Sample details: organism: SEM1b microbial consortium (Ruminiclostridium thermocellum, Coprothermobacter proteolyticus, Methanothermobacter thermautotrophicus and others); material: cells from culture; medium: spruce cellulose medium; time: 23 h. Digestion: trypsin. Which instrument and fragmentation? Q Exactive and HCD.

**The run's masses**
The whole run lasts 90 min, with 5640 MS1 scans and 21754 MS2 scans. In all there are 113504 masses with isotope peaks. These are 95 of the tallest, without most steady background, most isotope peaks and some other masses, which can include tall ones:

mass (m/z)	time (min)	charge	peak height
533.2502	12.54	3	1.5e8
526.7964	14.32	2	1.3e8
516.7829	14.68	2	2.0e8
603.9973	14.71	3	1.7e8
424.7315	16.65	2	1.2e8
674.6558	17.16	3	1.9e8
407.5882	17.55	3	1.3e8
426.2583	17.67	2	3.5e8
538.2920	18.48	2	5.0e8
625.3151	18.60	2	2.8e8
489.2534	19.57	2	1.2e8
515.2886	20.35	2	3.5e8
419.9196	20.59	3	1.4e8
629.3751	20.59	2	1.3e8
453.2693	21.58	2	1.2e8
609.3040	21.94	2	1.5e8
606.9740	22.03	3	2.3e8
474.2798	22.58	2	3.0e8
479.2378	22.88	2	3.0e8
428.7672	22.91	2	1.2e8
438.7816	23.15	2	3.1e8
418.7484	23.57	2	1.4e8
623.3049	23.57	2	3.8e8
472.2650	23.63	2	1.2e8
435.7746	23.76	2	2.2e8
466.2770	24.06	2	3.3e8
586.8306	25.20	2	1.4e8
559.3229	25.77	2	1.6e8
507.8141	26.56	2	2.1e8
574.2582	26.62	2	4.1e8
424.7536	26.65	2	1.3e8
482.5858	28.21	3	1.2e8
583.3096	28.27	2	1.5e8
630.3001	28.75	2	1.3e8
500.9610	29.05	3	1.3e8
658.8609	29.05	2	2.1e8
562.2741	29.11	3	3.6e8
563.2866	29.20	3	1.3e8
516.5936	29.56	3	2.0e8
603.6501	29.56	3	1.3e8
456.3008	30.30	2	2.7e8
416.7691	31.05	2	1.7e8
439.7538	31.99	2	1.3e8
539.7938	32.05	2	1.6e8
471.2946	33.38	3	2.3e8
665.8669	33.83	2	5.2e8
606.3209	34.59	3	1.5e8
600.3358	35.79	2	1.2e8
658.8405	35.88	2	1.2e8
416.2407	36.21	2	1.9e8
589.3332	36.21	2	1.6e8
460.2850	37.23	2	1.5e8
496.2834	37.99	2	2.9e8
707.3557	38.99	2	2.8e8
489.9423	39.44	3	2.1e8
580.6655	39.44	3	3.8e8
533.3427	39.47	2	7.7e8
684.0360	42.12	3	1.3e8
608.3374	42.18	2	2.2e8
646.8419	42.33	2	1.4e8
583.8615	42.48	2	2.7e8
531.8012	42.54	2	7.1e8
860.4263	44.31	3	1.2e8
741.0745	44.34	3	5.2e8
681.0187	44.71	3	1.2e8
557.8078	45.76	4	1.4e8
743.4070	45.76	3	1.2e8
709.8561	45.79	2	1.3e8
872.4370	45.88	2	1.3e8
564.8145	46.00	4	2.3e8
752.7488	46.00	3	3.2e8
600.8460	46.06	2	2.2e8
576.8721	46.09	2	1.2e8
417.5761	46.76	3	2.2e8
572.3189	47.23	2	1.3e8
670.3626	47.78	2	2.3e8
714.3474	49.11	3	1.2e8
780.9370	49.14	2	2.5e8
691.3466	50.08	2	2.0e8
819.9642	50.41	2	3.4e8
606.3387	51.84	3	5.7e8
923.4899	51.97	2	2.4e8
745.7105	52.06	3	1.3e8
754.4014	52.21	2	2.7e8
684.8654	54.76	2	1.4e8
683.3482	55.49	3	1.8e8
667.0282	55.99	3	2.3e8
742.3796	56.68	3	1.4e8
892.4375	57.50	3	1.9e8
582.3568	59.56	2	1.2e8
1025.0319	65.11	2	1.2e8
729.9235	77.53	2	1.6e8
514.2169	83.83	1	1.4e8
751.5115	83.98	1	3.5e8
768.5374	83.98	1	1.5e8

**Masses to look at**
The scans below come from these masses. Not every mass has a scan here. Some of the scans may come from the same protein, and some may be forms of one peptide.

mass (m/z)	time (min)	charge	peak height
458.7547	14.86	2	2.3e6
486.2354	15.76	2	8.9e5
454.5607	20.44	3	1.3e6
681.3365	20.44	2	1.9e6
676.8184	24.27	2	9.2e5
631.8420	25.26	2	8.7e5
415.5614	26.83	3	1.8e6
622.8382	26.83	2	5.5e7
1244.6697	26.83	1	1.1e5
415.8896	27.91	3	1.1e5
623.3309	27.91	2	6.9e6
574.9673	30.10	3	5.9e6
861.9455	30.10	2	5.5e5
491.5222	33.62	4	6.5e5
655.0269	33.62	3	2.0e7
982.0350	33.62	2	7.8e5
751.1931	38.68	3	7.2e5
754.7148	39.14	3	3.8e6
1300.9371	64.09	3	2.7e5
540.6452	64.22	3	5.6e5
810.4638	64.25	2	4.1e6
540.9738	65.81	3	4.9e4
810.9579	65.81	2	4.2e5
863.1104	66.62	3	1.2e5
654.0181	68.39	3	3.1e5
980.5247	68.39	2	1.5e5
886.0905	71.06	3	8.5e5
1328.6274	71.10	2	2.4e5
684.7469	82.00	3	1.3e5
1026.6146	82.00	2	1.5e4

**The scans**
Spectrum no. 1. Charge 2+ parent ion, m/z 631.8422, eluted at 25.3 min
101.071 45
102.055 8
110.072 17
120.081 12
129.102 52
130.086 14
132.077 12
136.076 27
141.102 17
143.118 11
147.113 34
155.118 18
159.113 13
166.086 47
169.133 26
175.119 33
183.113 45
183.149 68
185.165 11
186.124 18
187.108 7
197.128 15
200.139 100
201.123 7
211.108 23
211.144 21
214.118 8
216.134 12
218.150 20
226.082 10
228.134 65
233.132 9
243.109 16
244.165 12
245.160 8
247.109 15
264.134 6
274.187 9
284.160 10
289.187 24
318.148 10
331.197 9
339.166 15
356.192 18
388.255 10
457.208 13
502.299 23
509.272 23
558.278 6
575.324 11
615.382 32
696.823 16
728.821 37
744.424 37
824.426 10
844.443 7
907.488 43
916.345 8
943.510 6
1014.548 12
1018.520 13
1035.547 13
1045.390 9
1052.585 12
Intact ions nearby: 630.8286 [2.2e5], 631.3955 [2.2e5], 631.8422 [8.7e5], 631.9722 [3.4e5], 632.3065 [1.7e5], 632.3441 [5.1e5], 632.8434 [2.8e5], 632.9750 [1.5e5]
Proposed peptides:
  LNQYELNVAAK (confidence 0.99)
Ion assignments:
- Imm-Q, 101.07
- Imm-E, 102.06
- y1-18, 129.10
- y1-17, 130.09
- Imm-Y, 136.08
- y1, 147.11
- int. NV-28, 186.12
- a2, 200.14
- y2-17, 201.12
- b2-17, 211.11
- int. NV, 214.12
- y2, 218.15
- b2, 228.13
- int. NQ, 243.11
- y3, 289.19
- b3-17, 339.17
- b3, 356.19
- y4, 388.26
- y5, 502.30
- y9-18(2+), 509.27
- y6, 615.38
- y7, 744.42
- y8, 907.49
- y9-17, 1018.52
- y9, 1035.55

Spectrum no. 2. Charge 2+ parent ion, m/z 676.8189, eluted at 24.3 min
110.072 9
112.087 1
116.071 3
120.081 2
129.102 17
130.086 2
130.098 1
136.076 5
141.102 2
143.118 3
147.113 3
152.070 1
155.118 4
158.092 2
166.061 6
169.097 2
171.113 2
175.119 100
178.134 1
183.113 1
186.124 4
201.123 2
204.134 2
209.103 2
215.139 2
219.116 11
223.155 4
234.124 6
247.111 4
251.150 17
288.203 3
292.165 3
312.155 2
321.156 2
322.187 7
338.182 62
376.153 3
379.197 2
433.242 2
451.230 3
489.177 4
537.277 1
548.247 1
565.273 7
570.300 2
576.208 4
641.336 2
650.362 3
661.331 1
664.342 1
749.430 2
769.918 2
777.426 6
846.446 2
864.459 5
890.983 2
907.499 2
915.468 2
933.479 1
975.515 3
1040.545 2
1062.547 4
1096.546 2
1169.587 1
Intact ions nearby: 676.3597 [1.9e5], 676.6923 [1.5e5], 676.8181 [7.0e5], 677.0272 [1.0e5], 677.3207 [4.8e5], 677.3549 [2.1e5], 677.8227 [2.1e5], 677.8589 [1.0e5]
Proposed peptides:
  LHAENIVSC(+47.98)YR (confidence 0.90)
Ion assignments:
- Imm-H, 110.07
- Imm-R-17, 112.09
- Imm-Y, 136.08
- y1-17, 158.09
- y1, 175.12
- int. HA, 209.10
- a2, 223.16
- b2, 251.15
- y2-17, 321.16
- b3, 322.19
- y2, 338.18
- b4, 451.23
- y3, 489.18
- a5, 537.28
- b5-17, 548.25
- b5, 565.27
- y4, 576.21
- b6-17, 661.33
- a7, 749.43
- b7, 777.43
- b8-18, 846.45
- b8, 864.46

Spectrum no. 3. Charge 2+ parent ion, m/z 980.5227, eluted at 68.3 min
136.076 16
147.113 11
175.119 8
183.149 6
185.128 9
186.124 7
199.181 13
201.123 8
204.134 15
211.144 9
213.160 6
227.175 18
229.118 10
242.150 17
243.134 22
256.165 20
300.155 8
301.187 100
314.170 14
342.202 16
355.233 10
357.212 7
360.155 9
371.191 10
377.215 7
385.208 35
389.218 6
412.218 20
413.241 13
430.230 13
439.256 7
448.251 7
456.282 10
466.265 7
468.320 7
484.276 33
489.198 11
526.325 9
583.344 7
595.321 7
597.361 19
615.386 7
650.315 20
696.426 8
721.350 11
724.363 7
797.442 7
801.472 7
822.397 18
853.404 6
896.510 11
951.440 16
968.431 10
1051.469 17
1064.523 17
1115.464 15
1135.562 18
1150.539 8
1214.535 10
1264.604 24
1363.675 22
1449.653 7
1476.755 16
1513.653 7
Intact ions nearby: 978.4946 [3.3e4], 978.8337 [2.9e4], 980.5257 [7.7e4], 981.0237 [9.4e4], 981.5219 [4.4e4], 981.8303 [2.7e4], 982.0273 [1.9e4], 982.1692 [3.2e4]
Proposed peptides:
  AALQ(+0.98)VLVEAIQ(+0.98)TAGYEPGK (confidence 0.99)
Ion assignments:
- Imm-Y, 136.08
- y1, 147.11
- int. AL, 185.13
- y2-18, 186.12
- int. Q(+0.98)V-28, 201.12
- y2, 204.13
- int. VL, 213.16
- int. Q(+0.98)V, 229.12
- int. LQ(+0.98), 243.13
- b3, 256.17
- int. VEA, 300.16
- y3, 301.19
- int. ALQ(+0.98), 314.17
- int. LQ(+0.98)V, 342.20
- a4, 357.21
- b4, 385.21
- y4-18, 412.22
- int. ALQ(+0.98)V, 413.24
- y4, 430.23
- a5, 456.28
- b5-18, 466.27
- b5, 484.28
- b6, 597.36
- y6, 650.32
- b7, 696.43
- y7, 721.35
- y8, 822.40
- b9, 896.51
- y9, 951.44
- y10, 1064.52
- y11, 1135.56
- y12, 1264.60
- y13, 1363.68
- y14, 1476.76

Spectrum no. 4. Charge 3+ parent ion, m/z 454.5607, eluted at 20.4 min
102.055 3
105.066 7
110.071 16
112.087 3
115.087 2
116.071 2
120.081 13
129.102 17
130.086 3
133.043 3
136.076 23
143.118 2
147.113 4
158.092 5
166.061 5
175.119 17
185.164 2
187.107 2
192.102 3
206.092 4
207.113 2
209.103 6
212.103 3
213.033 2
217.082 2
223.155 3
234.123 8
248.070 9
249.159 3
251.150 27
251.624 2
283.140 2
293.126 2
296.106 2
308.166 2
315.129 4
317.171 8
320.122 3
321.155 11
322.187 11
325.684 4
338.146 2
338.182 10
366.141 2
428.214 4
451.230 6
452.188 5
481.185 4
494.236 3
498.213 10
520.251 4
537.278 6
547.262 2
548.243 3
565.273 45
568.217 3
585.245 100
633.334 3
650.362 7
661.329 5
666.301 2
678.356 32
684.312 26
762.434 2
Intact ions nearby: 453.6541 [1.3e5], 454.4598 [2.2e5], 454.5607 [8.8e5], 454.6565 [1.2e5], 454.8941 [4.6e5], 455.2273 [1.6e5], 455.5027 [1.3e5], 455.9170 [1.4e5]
Against scan 2, the neutral mass is about 9.04 Da heavier. The peaks in common include scan 2's b2, b3, b4, b5, y1 and y2. Moved by the same mass: scan 2's y3 to 498.21, y4 to 585.25.
Proposed peptides:
  LHAENIVSC(+57.02)YR (confidence 0.99)
Ion assignments:
- Imm-E, 102.06
- Imm-H, 110.07
- Imm-R-17, 112.09
- Imm-C(cam), 133.04
- Imm-Y, 136.08
- y1-17, 158.09
- y1, 175.12
- int. VS, 187.11
- int. HA, 209.10
- a2, 223.16
- int. SC(+57.02), 248.07
- b2, 251.15
- b5(2+), 283.14
- y4(2+), 293.13
- int. AEN, 315.13
- y2-17, 321.16
- b3, 322.19
- int. HAE, 338.15
- y2, 338.18
- int. AENI, 428.21
- b4, 451.23
- int. HAEN, 452.19
- y3-17, 481.19
- y3, 498.21
- a5, 537.28
- b5-18, 547.26
- b5-17, 548.24
- b5, 565.27
- y4-17, 568.22
- y4, 585.25
- a6, 650.36
- b6-17, 661.33
- y5-18, 666.30
- b6, 678.36
- y5, 684.31

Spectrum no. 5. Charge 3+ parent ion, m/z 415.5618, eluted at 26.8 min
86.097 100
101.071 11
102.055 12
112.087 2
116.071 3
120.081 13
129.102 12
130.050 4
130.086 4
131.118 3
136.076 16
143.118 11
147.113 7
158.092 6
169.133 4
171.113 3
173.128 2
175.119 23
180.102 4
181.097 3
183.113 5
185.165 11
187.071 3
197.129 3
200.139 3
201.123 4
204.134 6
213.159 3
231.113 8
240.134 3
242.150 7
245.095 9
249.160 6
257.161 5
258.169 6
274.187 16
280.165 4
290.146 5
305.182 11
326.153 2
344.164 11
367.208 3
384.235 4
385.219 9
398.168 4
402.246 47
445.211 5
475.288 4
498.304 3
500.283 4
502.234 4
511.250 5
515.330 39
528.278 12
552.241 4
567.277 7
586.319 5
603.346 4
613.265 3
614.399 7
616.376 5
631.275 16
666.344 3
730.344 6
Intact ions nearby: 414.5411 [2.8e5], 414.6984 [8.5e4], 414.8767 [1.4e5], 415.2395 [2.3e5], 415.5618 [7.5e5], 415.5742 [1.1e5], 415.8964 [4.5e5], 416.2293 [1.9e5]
Proposed peptides:
  M(+15.99)PVTGEVLQVR (confidence 0.99)
Ion assignments:
- Imm-L/I, 86.10
- Imm-Q, 101.07
- Imm-E, 102.06
- Imm-R-17, 112.09
- y1-17, 158.09
- int. PV-28, 169.13
- int. VT-28, 173.13
- y1, 175.12
- b2-64, 181.10
- int. VT-18, 183.11
- int. VL-28, 185.17
- int. GE, 187.07
- int. PV, 197.13
- int. VT, 201.12
- int. VL, 213.16
- int. LQ, 242.15
- b2, 245.10
- y2-17, 257.16
- y4(2+), 258.17
- y2, 274.19
- b3-64, 280.17
- b3-18, 326.15
- b3, 344.16
- y3-18, 384.24
- y3-17, 385.22
- y3, 402.25
- b4, 445.21
- y4-17, 498.30
- b5, 502.23
- y4, 515.33
- b6-64, 567.28
- b6-18, 613.27
- y5, 614.40
- b6, 631.28
- b7-64, 666.34
- b7, 730.34

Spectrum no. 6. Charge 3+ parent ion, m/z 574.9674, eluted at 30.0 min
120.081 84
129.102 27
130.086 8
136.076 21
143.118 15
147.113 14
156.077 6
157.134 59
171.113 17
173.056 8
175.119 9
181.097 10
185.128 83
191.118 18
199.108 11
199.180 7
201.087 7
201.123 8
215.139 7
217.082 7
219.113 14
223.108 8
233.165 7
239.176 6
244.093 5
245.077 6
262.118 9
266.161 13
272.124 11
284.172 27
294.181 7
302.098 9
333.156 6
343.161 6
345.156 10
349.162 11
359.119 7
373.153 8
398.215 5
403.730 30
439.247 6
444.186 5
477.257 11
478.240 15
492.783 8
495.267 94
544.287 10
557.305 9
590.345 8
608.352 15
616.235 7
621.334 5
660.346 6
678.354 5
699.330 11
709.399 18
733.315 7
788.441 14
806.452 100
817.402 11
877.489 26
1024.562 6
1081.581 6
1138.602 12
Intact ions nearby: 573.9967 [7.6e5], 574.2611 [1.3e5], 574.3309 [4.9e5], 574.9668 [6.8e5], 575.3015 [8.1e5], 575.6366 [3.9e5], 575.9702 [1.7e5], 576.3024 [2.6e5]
Proposed peptides:
  IAVGDEGGFAPTLPNHK (confidence 0.99)
Ion assignments:
- Imm-F, 120.08
- y1-18, 129.10
- y1-17, 130.09
- int. AV-28, 143.12
- y1, 147.11
- a2, 157.13
- int. AV, 171.11
- int. GD, 173.06
- int. PT-18, 181.10
- b2, 185.13
- int. FA-28, 191.12
- int. PT, 199.11
- int. TL, 215.14
- int. DE-28, 217.08
- int. FA, 219.11
- int. EGG, 244.09
- int. DE, 245.08
- int. GGF, 262.12
- y2-18, 266.16
- int. VGD, 272.12
- y2, 284.17
- int. GDE, 302.10
- int. GGFA, 333.16
- int. AVGD, 343.16
- int. PNH, 349.16
- int. GDEG, 359.12
- y3, 398.22
- y7(2+), 403.73
- y8(2+), 439.25
- y4-18, 477.26
- y4-17, 478.24
- y4, 495.27
- y5, 608.35
- int. PTLPNH, 660.35
- b8, 699.33
- y6, 709.40
- y7-18, 788.44
- y7, 806.45
- y8, 877.49
- y9, 1024.56
- y10, 1081.58
- y11, 1138.60

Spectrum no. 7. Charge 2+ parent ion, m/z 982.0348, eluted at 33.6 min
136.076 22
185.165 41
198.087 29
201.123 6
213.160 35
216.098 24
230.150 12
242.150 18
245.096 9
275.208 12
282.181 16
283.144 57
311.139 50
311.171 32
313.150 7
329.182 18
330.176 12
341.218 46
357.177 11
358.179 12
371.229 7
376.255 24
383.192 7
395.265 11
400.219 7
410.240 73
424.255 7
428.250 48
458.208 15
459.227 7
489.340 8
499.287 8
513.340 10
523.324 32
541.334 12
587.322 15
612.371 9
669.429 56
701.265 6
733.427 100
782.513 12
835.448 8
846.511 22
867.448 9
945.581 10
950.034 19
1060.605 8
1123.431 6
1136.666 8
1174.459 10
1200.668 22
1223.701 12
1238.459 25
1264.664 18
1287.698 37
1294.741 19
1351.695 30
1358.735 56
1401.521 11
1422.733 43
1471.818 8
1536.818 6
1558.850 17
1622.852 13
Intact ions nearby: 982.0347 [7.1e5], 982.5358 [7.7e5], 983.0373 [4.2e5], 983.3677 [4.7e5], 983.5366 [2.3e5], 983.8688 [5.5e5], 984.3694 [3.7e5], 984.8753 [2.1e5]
Proposed peptides:
  VIQSIASGM(+15.99)DVLPM(+15.99)ITKK (confidence 0.99)
Ion assignments:
- a2, 185.17
- int. QS-18, 198.09
- int. SI, 201.12
- b2, 213.16
- int. QS, 216.10
- int. TK, 230.15
- int. IQ, 242.15
- int. PM(+15.99), 245.10
- y2, 275.21
- int. IQS-18, 311.17
- int. IQS, 329.18
- b3, 341.22
- int. LPM(+15.99), 358.18
- y3, 376.26
- int. QSIA, 400.22
- b4-18, 410.24
- b4, 428.25
- int. PM(+15.99)IT, 459.23
- y4, 489.34
- a5, 513.34
- b5-18, 523.32
- b5, 541.33
- int. PM(+15.99)ITK, 587.32
- b6, 612.37
- y6-64, 669.43
- y6, 733.43
- y7-64, 782.51
- y7, 846.51
- y16-17(2+), 867.45
- y8, 945.58
- precursor-64(2+), 950.03
- y9, 1060.61
- y11-64, 1200.67
- y11, 1264.66
- y12-64, 1287.70
- y12, 1351.70
- y13-64, 1358.74
- y13, 1422.73
- y14-64, 1471.82
- y15-64, 1558.85
- y15, 1622.85

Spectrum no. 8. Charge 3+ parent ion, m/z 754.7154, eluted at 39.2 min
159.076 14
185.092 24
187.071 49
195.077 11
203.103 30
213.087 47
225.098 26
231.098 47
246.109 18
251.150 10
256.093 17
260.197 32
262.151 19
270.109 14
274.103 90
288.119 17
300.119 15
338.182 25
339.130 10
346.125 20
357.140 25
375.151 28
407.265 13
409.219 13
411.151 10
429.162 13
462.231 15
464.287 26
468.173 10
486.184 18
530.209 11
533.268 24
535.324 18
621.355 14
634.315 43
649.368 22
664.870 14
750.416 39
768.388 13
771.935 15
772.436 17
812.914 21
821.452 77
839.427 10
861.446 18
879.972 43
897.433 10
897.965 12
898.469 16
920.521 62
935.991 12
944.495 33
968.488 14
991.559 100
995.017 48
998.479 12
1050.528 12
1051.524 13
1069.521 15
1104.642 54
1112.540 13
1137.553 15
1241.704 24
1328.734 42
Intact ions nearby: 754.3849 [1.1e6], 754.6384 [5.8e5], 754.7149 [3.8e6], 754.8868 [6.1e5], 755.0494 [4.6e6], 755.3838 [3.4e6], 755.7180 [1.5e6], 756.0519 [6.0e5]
Proposed peptides:
  SGETEDTTISHLAVATNAGFIK (confidence 0.99)
Ion assignments:
- int. GE-28, 159.08
- int. TT-18, 185.09
- int. GE, 187.07
- int. TT, 203.10
- int. ET-18, 213.09
- int. SH, 225.10
- int. ET, 231.10
- a3, 246.11
- int. HL, 251.15
- b3-18, 256.09
- y2, 260.20
- int. GET-18, 270.11
- b3, 274.10
- int. GET, 288.12
- int. ISH, 338.18
- int. TED, 346.13
- b4-18, 357.14
- b4, 375.15
- y3, 407.27
- int. SHLA, 409.22
- y4, 464.29
- b5-18, 486.18
- y5, 535.32
- y12(2+), 621.36
- y6, 649.37
- y13(2+), 664.87
- y7, 750.42
- y15(2+), 771.94
- y15(2+) M+1, 772.44
- y8, 821.45
- y17(2+), 879.97
- y9, 920.52
- y18(2+), 944.50
- y10, 991.56
- y19(2+), 995.02
- y20-18(2+), 1050.53
- y11, 1104.64
- y12, 1241.70
- y13, 1328.73
Probably co-isolated: LGAYQNRLEHTINNLGASAENLTAAESR, 4+, precursor 754.13. Ions: y2 262.15, y4 462.23, b5 533.27, y6 634.32, y8 861.45

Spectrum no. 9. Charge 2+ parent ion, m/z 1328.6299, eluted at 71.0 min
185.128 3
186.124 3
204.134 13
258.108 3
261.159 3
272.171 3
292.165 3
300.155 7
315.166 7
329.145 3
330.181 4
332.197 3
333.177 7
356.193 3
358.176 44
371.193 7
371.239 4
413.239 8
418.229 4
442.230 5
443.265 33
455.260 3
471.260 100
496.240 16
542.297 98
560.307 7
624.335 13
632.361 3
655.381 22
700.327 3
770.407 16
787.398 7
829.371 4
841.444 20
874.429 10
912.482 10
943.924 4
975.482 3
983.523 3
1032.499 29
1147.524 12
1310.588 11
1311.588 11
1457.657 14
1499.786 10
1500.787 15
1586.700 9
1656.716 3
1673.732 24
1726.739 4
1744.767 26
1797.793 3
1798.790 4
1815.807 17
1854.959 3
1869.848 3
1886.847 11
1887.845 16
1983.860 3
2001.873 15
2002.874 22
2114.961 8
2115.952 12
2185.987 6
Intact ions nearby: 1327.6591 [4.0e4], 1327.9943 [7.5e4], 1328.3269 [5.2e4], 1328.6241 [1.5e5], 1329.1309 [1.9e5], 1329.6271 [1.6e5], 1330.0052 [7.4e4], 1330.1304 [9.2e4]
Proposed peptides:
  (-17.03)-QVFLALDAAASEFYDGTSYKYEGK (confidence 0.99)
Ion assignments:
- int. LA, 185.13
- y2-18, 186.12
- y2, 204.13
- int. DAA, 258.11
- int. FL, 261.16
- int. YK, 292.17
- int. ALD, 300.16
- y3-18, 315.17
- int. DAAA, 329.15
- a3, 330.18
- int. FLA, 332.20
- y3, 333.18
- b3, 358.18
- int. ALDA, 371.19
- int. LALD, 413.24
- a4, 443.27
- b4, 471.26
- y4, 496.24
- b5, 542.30
- y5, 624.34
- b6, 655.38
- b7, 770.41
- y6, 787.40
- b8, 841.44
- y7, 874.43
- b9, 912.48
- y17(2+), 943.92
- y8, 975.48
- b10, 983.52
- y9, 1032.50
- y10, 1147.52
- y11, 1310.59
- y11 M+1, 1311.59
- y12, 1457.66
- y13, 1586.70
- y14-17, 1656.72
- y14, 1673.73
- y15, 1744.77
- y16-18, 1797.79
- y16-17, 1798.79
- y16, 1815.81
- b18, 1869.85
- y17, 1886.85
- y17 M+1, 1887.85
- y18-18, 1983.86
- y18, 2001.87
- y18 M+1, 2002.87
- y19, 2114.96
- y19 M+1, 2115.95
- y20, 2185.99

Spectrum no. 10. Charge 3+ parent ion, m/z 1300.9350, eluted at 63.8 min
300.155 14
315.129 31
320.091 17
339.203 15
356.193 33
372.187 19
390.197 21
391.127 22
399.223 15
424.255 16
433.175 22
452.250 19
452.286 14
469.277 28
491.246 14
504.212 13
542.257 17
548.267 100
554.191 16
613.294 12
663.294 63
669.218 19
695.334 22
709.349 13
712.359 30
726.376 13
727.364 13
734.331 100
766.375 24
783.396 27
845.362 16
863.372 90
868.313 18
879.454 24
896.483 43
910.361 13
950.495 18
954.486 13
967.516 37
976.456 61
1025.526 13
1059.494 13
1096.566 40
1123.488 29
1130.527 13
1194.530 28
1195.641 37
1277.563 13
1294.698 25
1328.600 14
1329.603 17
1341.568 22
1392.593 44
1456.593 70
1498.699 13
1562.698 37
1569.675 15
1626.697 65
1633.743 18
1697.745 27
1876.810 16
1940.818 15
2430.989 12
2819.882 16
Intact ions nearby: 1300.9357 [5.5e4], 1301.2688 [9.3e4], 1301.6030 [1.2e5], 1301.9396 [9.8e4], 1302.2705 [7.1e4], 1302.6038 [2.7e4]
Proposed peptides:
  AVANINEALAEVVIGM(+15.99)DAYDQAGIDM(+31.99)AMIEADGTENK (confidence 0.50)
  AVANINEALAEVVIGM(+15.99)DAYDQAGIDMAM(+31.99)IEADGTENK (confidence 0.40)
The peaks do not settle the modification site.
Ion assignments, taking the likeliest candidate:
- int. AEV, 300.16
- int. NEA, 315.13
- int. GM(+15.99)D, 320.09
- b4, 356.19
- y3-18, 372.19
- y3, 390.20
- int. GM(+15.99)DA, 391.13
- int. AEVV, 399.22
- int. IGM(+15.99)D, 433.18
- b5-17, 452.25
- b5, 469.28
- y4, 491.25
- y5, 548.27
- y6, 663.29
- b7-17, 695.33
- b7, 712.36
- y7, 734.33
- b8-17, 766.38
- b8, 783.40
- y8-18, 845.36
- y8, 863.37
- b9-17, 879.45
- b9, 896.48
- b10-17, 950.50
- b10, 967.52
- y9, 976.46
- b11, 1096.57
- b12, 1195.64
- b13, 1294.70
- y12, 1341.57
- y13, 1456.59
- y14, 1569.68
- y15, 1626.70
- y16, 1697.75
- y18, 1940.82

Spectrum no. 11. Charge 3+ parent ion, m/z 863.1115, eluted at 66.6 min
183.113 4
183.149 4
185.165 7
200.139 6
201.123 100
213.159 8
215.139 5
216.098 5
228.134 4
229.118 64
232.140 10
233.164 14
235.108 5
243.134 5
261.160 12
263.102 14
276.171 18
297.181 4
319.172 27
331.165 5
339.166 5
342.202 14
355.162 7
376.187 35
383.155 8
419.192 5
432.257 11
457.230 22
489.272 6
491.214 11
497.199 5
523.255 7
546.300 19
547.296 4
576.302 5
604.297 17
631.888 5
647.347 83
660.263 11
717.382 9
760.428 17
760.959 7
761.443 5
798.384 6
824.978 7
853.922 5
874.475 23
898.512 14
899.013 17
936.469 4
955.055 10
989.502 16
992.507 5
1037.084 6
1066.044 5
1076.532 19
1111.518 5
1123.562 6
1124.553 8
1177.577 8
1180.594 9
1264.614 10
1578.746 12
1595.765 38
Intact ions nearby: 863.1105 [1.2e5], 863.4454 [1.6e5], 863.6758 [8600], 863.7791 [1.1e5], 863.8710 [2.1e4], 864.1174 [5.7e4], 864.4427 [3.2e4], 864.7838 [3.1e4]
Proposed peptides:
  DIIDFLFKPSFSTSDNITNISGR (confidence 0.99)
Ion assignments:
- int. NI-28, 200.14
- a2, 201.12
- int. IT, 215.14
- int. TN, 216.10
- int. NI, 228.13
- b2, 229.12
- y2, 232.14
- int. FL-28, 233.16
- int. SF, 235.11
- int. FL, 261.16
- int. DF, 263.10
- int. FK, 276.17
- y3, 319.17
- b3, 342.20
- int. IDF, 376.19
- int. PSFS, 419.19
- y4, 432.26
- b4, 457.23
- int. IIDF, 489.27
- int. DFLF, 523.26
- y5, 546.30
- a5, 576.30
- b5, 604.30
- y6, 647.35
- b6, 717.38
- y7, 760.43
- y15(2+), 798.38
- y16-17(2+), 853.92
- y8, 874.48
- y9, 989.50
- y18(2+), 992.51
- y19(2+), 1066.04
- y10, 1076.53
- y20(2+), 1123.56
- y11, 1177.58
- y12, 1264.61
- y15-17, 1578.75
- y15, 1595.77

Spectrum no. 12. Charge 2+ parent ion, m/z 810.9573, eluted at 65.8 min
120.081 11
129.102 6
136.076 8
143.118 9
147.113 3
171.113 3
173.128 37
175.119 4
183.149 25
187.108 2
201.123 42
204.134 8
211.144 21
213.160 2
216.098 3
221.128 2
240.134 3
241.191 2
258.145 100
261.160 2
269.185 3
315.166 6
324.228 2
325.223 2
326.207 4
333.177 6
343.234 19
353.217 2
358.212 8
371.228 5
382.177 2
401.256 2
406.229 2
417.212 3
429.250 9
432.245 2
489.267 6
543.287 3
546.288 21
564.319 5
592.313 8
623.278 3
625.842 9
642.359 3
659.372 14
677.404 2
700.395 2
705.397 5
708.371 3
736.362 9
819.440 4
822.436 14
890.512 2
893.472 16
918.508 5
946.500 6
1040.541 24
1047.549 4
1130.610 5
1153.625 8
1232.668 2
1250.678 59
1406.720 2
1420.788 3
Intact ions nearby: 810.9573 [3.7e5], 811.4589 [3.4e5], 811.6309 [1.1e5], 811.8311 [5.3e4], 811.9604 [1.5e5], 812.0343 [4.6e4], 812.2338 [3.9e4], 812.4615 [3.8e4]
Proposed peptides:
  SLGLPLFAYLGGVQ(+0.98)GK (confidence 0.99)
Ion assignments:
- Imm-F, 120.08
- y1-18, 129.10
- Imm-Y, 136.08
- int. LG-28, 143.12
- y1, 147.11
- int. LG, 171.11
- a2, 173.13
- int. LP-28, 183.15
- y2-17, 187.11
- b2, 201.12
- y2, 204.13
- int. LP, 211.14
- b3-18, 240.13
- b3, 258.15
- int. LF, 261.16
- y3-18, 315.17
- int. LPL, 324.23
- y3, 333.18
- a4, 343.23
- b4-18, 353.22
- int. PLF, 358.21
- b4, 371.23
- int. FAY, 382.18
- int. PLFA, 429.25
- y4, 432.25
- y5, 489.27
- y6, 546.29
- int. PLFAY, 592.31
- y12(2+), 625.84
- y7, 659.37
- int. PLFAYL, 705.40
- y8, 822.44
- y9, 893.47
- y10, 1040.54
- y11, 1153.63
- y12, 1250.68
- y14, 1420.79

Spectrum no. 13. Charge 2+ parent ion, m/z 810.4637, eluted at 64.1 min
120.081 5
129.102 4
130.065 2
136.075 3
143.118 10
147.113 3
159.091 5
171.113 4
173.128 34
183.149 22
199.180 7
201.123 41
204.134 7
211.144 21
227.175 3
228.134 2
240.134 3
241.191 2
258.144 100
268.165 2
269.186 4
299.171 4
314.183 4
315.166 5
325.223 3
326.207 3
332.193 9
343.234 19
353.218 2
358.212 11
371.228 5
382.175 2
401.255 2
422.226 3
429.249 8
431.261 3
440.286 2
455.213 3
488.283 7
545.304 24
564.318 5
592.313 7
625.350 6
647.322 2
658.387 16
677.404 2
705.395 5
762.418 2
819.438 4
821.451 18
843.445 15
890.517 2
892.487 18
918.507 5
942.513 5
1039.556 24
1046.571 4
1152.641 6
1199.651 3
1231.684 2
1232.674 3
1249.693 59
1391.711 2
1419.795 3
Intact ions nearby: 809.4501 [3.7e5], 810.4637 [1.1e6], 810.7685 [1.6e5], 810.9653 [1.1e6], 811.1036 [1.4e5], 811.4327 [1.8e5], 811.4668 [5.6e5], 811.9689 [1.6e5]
Relative to scan 12, the neutral mass is about 0.99 Da lighter. Recurring here: that scan's b2, b3, b4, y1 and y2. Moved by the same mass: scan 12's y3 to 332.19, y4 to 431.26, y5 to 488.28, y6 to 545.30, y7 to 658.39.
Proposed peptides:
  SLGLPLFAYLGGVQGK (confidence 0.99)
Ion assignments:
- Imm-F, 120.08
- y1-18, 129.10
- Imm-Y, 136.08
- int. LG-28, 143.12
- y1, 147.11
- int. LG, 171.11
- a2, 173.13
- int. LP-28, 183.15
- b2, 201.12
- y2, 204.13
- int. LP, 211.14
- int. VQ, 228.13
- b3-18, 240.13
- b3, 258.14
- int. GLP, 268.17
- y3-18, 314.18
- y3-17, 315.17
- y3, 332.19
- a4, 343.23
- b4-18, 353.22
- int. PLF, 358.21
- b4, 371.23
- int. FAY, 382.18
- int. PLFA, 429.25
- y4, 431.26
- y5, 488.28
- y6, 545.30
- int. PLFAY, 592.31
- y12(2+), 625.35
- y7, 658.39
- int. PLFAYL, 705.40
- y8, 821.45
- y9, 892.49
- y10, 1039.56
- y11, 1152.64
- y12-17, 1232.67
- y12, 1249.69
- y14, 1419.80

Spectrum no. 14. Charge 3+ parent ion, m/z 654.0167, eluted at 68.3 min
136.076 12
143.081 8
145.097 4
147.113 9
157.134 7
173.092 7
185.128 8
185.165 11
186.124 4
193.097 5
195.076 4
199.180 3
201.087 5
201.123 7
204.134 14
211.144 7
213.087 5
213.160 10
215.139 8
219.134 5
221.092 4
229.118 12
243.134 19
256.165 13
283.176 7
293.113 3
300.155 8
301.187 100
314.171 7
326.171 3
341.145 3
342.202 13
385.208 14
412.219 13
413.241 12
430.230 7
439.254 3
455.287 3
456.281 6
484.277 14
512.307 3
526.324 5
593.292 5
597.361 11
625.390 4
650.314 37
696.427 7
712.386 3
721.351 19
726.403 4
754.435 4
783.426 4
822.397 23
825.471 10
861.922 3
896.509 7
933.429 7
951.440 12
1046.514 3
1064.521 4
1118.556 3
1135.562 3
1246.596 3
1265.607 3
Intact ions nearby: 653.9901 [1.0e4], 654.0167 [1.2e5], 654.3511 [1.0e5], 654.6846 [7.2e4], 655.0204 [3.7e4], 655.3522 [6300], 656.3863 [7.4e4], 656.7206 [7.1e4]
Same neutral mass as scan 3, in a different charge state and at about the same time. The peaks in common include scan 3's y3, y4, y6, y7, y8, y9, y10 and y11.
Proposed peptides:
  AALQ(+0.98)VLVEAIQ(+0.98)TAGYEPGK (confidence 0.99)
Ion assignments:
- Imm-Y, 136.08
- b2, 143.08
- int. TA-28, 145.10
- y1, 147.11
- int. AL-28, 157.13
- int. TA, 173.09
- int. AL, 185.13
- int. VL-28, 185.17
- y2-18, 186.12
- int. GY-28, 193.10
- int. EA, 201.09
- int. Q(+0.98)V-28, 201.12
- y2, 204.13
- int. VL, 213.16
- int. LQ(+0.98)-28, 215.14
- int. GY, 221.09
- int. Q(+0.98)V, 229.12
- int. LQ(+0.98), 243.13
- b3, 256.17
- y3-18, 283.18
- int. YE, 293.11
- int. VEA, 300.16
- y3, 301.19
- int. ALQ(+0.98), 314.17
- int. LQ(+0.98)V, 342.20
- b4, 385.21
- y4-18, 412.22
- int. ALQ(+0.98)V, 413.24
- y4, 430.23
- int. LQ(+0.98)VL, 455.29
- a5, 456.28
- b5, 484.28
- y5, 593.29
- b6, 597.36
- y6, 650.31
- b7, 696.43
- y7, 721.35
- y8, 822.40
- b8, 825.47
- b9, 896.51
- y9-18, 933.43
- y9, 951.44
- y10-18, 1046.51
- y10, 1064.52
- y11, 1135.56
- y12-18, 1246.60

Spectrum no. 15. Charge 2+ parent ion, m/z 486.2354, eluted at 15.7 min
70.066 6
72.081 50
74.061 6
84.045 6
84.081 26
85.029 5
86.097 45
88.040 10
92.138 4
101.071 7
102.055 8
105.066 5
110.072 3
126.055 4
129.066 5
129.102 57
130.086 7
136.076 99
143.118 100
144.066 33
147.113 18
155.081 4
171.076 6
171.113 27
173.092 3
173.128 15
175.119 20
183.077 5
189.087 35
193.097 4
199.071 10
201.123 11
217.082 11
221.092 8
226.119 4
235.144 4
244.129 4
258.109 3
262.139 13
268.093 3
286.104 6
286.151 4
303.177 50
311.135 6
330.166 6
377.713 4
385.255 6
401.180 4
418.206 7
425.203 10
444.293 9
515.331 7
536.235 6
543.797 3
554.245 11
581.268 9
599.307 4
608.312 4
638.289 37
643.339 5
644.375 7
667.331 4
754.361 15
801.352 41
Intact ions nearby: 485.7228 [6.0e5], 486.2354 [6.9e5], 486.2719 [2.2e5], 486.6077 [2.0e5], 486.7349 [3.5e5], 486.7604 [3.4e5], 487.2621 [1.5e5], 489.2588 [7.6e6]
Proposed peptides:
  AVYGYDQR (confidence 0.99)
Ion assignments:
- Imm-V, 72.08
- Imm-Q-17, 84.05
- Imm-D, 88.04
- Imm-Q, 101.07
- Imm-Y, 136.08
- a2, 143.12
- b2, 171.11
- y1, 175.12
- int. YG-28, 193.10
- int. YG, 221.09
- y2-17, 286.15
- y2, 303.18
- y5-17(2+), 311.14
- y6(2+), 401.18
- y3, 418.21
- y4, 581.27
- y5, 638.29
- y6, 801.35

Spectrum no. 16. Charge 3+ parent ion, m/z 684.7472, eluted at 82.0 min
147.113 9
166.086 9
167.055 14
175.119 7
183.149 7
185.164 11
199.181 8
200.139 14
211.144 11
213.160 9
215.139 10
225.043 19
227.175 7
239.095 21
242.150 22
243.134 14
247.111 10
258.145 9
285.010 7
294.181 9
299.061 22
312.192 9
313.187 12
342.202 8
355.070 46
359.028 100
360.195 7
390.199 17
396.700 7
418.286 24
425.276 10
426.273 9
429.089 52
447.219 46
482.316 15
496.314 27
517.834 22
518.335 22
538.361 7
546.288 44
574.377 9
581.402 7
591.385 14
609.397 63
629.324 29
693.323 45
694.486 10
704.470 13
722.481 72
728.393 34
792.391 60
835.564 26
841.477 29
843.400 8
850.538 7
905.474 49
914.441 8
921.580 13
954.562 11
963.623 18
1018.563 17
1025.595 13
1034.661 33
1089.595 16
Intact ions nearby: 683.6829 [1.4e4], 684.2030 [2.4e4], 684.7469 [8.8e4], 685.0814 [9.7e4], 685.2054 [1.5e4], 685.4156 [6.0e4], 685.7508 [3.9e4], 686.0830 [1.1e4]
Proposed peptides:
  LPLTLAIIQALLVM(+15.99)VGNEK (confidence 0.95)
Ion assignments:
- y1, 147.11
- a2, 183.15
- int. LV-28, 185.16
- int. II-28, 199.18
- b2, 211.14
- int. LV, 213.16
- int. LT, 215.14
- int. II, 227.18
- int. IQ, 242.15
- int. VM(+15.99), 247.11
- y2-18, 258.15
- int. PLT-18, 294.18
- int. PLT, 312.19
- int. IQA, 313.19
- int. LVM(+15.99), 360.20
- y3, 390.20
- y7(2+), 396.70
- b4, 425.28
- int. AIIQ, 426.27
- y4, 447.22
- int. PLTLA, 496.31
- b5, 538.36
- y5, 546.29
- a6, 581.40
- b6-18, 591.39
- b6, 609.40
- y6-64, 629.32
- y6, 693.32
- a7, 694.49
- b7-18, 704.47
- b7, 722.48
- y7-64, 728.39
- y7, 792.39
- b8, 835.56
- y8-64, 841.48
- y8, 905.47
- y9-64, 954.56
- b9, 963.62
- y9, 1018.56
- y10-64, 1025.60
- b10, 1034.66
- y10, 1089.60

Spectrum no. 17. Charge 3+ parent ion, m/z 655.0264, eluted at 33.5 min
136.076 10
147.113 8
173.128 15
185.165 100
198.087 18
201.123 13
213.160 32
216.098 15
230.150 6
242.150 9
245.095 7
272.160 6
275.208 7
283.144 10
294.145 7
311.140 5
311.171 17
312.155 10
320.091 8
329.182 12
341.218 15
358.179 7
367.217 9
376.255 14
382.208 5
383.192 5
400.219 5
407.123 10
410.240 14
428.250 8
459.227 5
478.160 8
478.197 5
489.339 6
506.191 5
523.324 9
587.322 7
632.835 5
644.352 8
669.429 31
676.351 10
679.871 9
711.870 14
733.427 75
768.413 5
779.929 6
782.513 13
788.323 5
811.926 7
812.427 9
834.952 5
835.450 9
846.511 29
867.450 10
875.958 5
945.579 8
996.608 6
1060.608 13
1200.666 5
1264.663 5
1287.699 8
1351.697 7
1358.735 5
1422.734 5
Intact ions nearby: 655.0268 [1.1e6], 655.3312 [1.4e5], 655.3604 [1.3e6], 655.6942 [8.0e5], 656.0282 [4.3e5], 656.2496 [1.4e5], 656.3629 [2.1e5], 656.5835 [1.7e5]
The same neutral mass as scan 7, at another charge and at about the same time. The peaks in common include scan 7's y4, y6, y7, y8, y9, y11, y12 and y13.
Proposed peptides:
  VIQSIASGM(+15.99)DVLPM(+15.99)ITKK (confidence 0.99)
Ion assignments:
- y1, 147.11
- int. SI-28, 173.13
- a2, 185.17
- int. QS-18, 198.09
- int. SI, 201.12
- b2, 213.16
- int. QS, 216.10
- int. TK, 230.15
- int. IQ, 242.15
- int. PM(+15.99), 245.10
- int. SIA, 272.16
- y2, 275.21
- int. IQS-18, 311.17
- int. GM(+15.99)D, 320.09
- int. IQS, 329.18
- b3, 341.22
- int. LPM(+15.99), 358.18
- y6(2+), 367.22
- y3, 376.26
- int. QSIA, 400.22
- int. SGM(+15.99)D, 407.12
- b4-18, 410.24
- b4, 428.25
- int. PM(+15.99)IT, 459.23
- y4, 489.34
- b5-18, 523.32
- int. PM(+15.99)ITK, 587.32
- y11(2+), 632.84
- y12-64(2+), 644.35
- y6-64, 669.43
- y12(2+), 676.35
- y13-64(2+), 679.87
- y13(2+), 711.87
- y6, 733.43
- y14(2+), 768.41
- y15-64(2+), 779.93
- y7-64, 782.51
- y15(2+), 811.93
- y15(2+) M+1, 812.43
- y7, 846.51
- y16-17(2+), 867.45
- y16(2+), 875.96
- y8, 945.58
- y9-64, 996.61
- y9, 1060.61
- y11-64, 1200.67
- y11, 1264.66
- y12-64, 1287.70
- y12, 1351.70
- y13-64, 1358.74
- y13, 1422.73

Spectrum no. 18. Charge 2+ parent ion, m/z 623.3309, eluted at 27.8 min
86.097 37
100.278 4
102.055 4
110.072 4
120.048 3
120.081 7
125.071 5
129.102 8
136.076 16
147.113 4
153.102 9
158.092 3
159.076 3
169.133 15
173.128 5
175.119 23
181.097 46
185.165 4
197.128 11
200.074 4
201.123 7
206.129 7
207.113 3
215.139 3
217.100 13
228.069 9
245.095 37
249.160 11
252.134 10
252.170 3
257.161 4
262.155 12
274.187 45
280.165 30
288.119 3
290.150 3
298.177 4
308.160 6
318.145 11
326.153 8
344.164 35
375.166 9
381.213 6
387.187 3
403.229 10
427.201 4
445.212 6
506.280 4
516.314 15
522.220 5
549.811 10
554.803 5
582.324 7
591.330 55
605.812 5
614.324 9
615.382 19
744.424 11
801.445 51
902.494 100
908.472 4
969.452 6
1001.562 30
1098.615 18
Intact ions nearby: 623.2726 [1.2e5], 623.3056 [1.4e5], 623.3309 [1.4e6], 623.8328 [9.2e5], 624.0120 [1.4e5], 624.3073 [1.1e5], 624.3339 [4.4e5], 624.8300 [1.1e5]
Against scan 5, the neutral mass is about 0.98 Da heavier. Shared peaks include scan 5's b2, b3, b4, y1 and y2. Shifted by that mass: scan 5's y3 to 403.23, y4 to 516.31, y5 to 615.38.
Proposed peptides:
  M(+15.99)PVTGEVLQ(+0.98)VR (confidence 0.99)
Ion assignments:
- Imm-L/I, 86.10
- Imm-E, 102.06
- a1, 120.05
- y1-17, 158.09
- int. TG, 159.08
- int. PV-28, 169.13
- int. VT-28, 173.13
- y1, 175.12
- b2-64, 181.10
- int. PV, 197.13
- int. VT, 201.12
- a2, 217.10
- b2, 245.10
- y2-17, 257.16
- y2, 274.19
- b3-64, 280.17
- int. TGE, 288.12
- int. PVT, 298.18
- b3-18, 326.15
- b3, 344.16
- b4-64, 381.21
- int. VTGE, 387.19
- y3, 403.23
- b4-18, 427.20
- b4, 445.21
- y4, 516.31
- y10(2+), 549.81
- precursor-64(2+), 591.33
- precursor-18(2+), 614.32
- y5, 615.38
- y6, 744.42
- y7, 801.45
- y8, 902.49
- b9-64, 908.47
- y9, 1001.56
- y10, 1098.62

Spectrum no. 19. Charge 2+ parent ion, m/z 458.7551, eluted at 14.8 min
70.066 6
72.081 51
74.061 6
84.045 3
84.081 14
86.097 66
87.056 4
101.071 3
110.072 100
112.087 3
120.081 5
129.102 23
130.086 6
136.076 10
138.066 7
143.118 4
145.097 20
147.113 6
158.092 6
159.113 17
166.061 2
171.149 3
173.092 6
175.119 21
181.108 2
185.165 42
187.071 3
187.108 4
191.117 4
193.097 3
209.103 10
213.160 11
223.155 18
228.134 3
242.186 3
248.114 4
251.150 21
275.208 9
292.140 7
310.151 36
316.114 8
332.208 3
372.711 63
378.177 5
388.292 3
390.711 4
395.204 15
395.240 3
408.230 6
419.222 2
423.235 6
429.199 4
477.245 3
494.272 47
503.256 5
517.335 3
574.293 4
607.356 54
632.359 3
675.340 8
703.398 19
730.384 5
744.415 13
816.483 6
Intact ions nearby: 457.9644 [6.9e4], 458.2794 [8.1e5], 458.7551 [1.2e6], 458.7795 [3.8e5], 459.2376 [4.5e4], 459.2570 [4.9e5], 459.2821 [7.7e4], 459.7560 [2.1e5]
Proposed peptides:
  TAHLVGYR (confidence 0.99)
Ion assignments:
- Imm-V, 72.08
- a1, 74.06
- Imm-L/I, 86.10
- Imm-H, 110.07
- Imm-R-17, 112.09
- Imm-Y, 136.08
- a2, 145.10
- y1-17, 158.09
- b2, 173.09
- y1, 175.12
- int. AH-28, 181.11
- int. LV-28, 185.17
- int. AH, 209.10
- int. LV, 213.16
- int. HL-28, 223.16
- int. HL, 251.15
- b3-18, 292.14
- b3, 310.15
- y6(2+), 372.71
- y3-17, 378.18
- y3, 395.20
- a4, 395.24
- y7(2+), 408.23
- b4, 423.24
- y4-17, 477.25
- y4, 494.27
- y5, 607.36
- y6, 744.42

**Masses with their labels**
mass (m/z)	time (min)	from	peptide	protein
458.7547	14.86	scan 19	TAHLVGYR	eno
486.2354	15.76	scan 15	AVYGYDQR	Oxidoreductase domain protein (L7VMR0)
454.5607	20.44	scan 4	LHAENIVSC(+57.02)YR	Oxidoreductase domain protein (L7VMR0)
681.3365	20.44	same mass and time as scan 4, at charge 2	LHAENIVSC(+57.02)YR	Oxidoreductase domain protein (L7VMR0)
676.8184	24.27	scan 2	LHAENIVSC(+47.98)YR	Oxidoreductase domain protein (L7VMR0)
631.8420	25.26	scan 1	LNQYELNVAAK	Chemotaxis protein CheA (A3DCP9)
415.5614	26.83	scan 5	M(+15.99)PVTGEVLQVR	tdh
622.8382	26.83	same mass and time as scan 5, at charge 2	M(+15.99)PVTGEVLQVR	tdh
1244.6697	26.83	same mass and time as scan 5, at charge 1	M(+15.99)PVTGEVLQVR	tdh
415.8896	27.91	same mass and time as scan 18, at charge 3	M(+15.99)PVTGEVLQ(+0.98)VR	tdh
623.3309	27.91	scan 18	M(+15.99)PVTGEVLQ(+0.98)VR	tdh
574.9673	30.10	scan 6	IAVGDEGGFAPTLPNHK	eno
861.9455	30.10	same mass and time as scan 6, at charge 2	IAVGDEGGFAPTLPNHK	eno
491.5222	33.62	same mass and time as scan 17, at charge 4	VIQSIASGM(+15.99)DVLPM(+15.99)ITKK	tdh
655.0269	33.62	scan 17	VIQSIASGM(+15.99)DVLPM(+15.99)ITKK	tdh
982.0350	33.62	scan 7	VIQSIASGM(+15.99)DVLPM(+15.99)ITKK	tdh
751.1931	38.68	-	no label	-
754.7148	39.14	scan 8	SGETEDTTISHLAVATNAGFIK	eno
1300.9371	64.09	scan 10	AVANINEALAEVVIGM(+15.99)DAYDQAGIDM(+31.99)AMIEADGTENK (site uncertain)	eno
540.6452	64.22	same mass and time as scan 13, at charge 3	SLGLPLFAYLGGVQGK	eno
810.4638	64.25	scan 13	SLGLPLFAYLGGVQGK	eno
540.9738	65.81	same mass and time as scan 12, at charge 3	SLGLPLFAYLGGVQ(+0.98)GK	eno
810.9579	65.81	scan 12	SLGLPLFAYLGGVQ(+0.98)GK	eno
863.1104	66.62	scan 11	DIIDFLFKPSFSTSDNITNISGR	Chemotaxis protein CheA (A3DCP9)
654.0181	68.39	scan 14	AALQ(+0.98)VLVEAIQ(+0.98)TAGYEPGK	eno
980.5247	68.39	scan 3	AALQ(+0.98)VLVEAIQ(+0.98)TAGYEPGK	eno
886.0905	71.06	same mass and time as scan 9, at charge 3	(-17.03)-QVFLALDAAASEFYDGTSYKYEGK	eno
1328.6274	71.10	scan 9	(-17.03)-QVFLALDAAASEFYDGTSYKYEGK	eno
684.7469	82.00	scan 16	LPLTLAIIQALLVM(+15.99)VGNEK	Chemotaxis protein CheA (A3DCP9)
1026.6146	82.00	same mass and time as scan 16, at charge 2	LPLTLAIIQALLVM(+15.99)VGNEK	Chemotaxis protein CheA (A3DCP9)

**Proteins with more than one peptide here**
- Scans 1, 11 and 16: 3 peptides of Chemotaxis protein CheA (Cthe_0490, A3DCP9, Acetivibrio thermocellus). These scans cover residues 164-174, 500-522 and 556-574 of its 692 residues.
- Scans 2, 4 and 15: 2 peptides of Oxidoreductase domain protein (Cst_c10340, L7VMR0, Thermoclostridium stercorarium). These scans cover residues 19-29 and 237-244 of its 337 residues.
- Scans 3, 6, 8, 9, 10, 12, 13, 14 and 19: 7 peptides of Enolase (eno, B5Y9E0, Coprothermobacter proteolyticus). These scans cover residues 71-107, 129-144, 204-263, 355-362 and 369-390 of its 432 residues.
- Scans 5, 7, 17 and 18: 2 peptides of L-threonine 3-dehydrogenase Tdh (tdh, L7VMY8, Thermoclostridium stercorarium). These scans cover residues 326-336 and 355-372 of its 399 residues.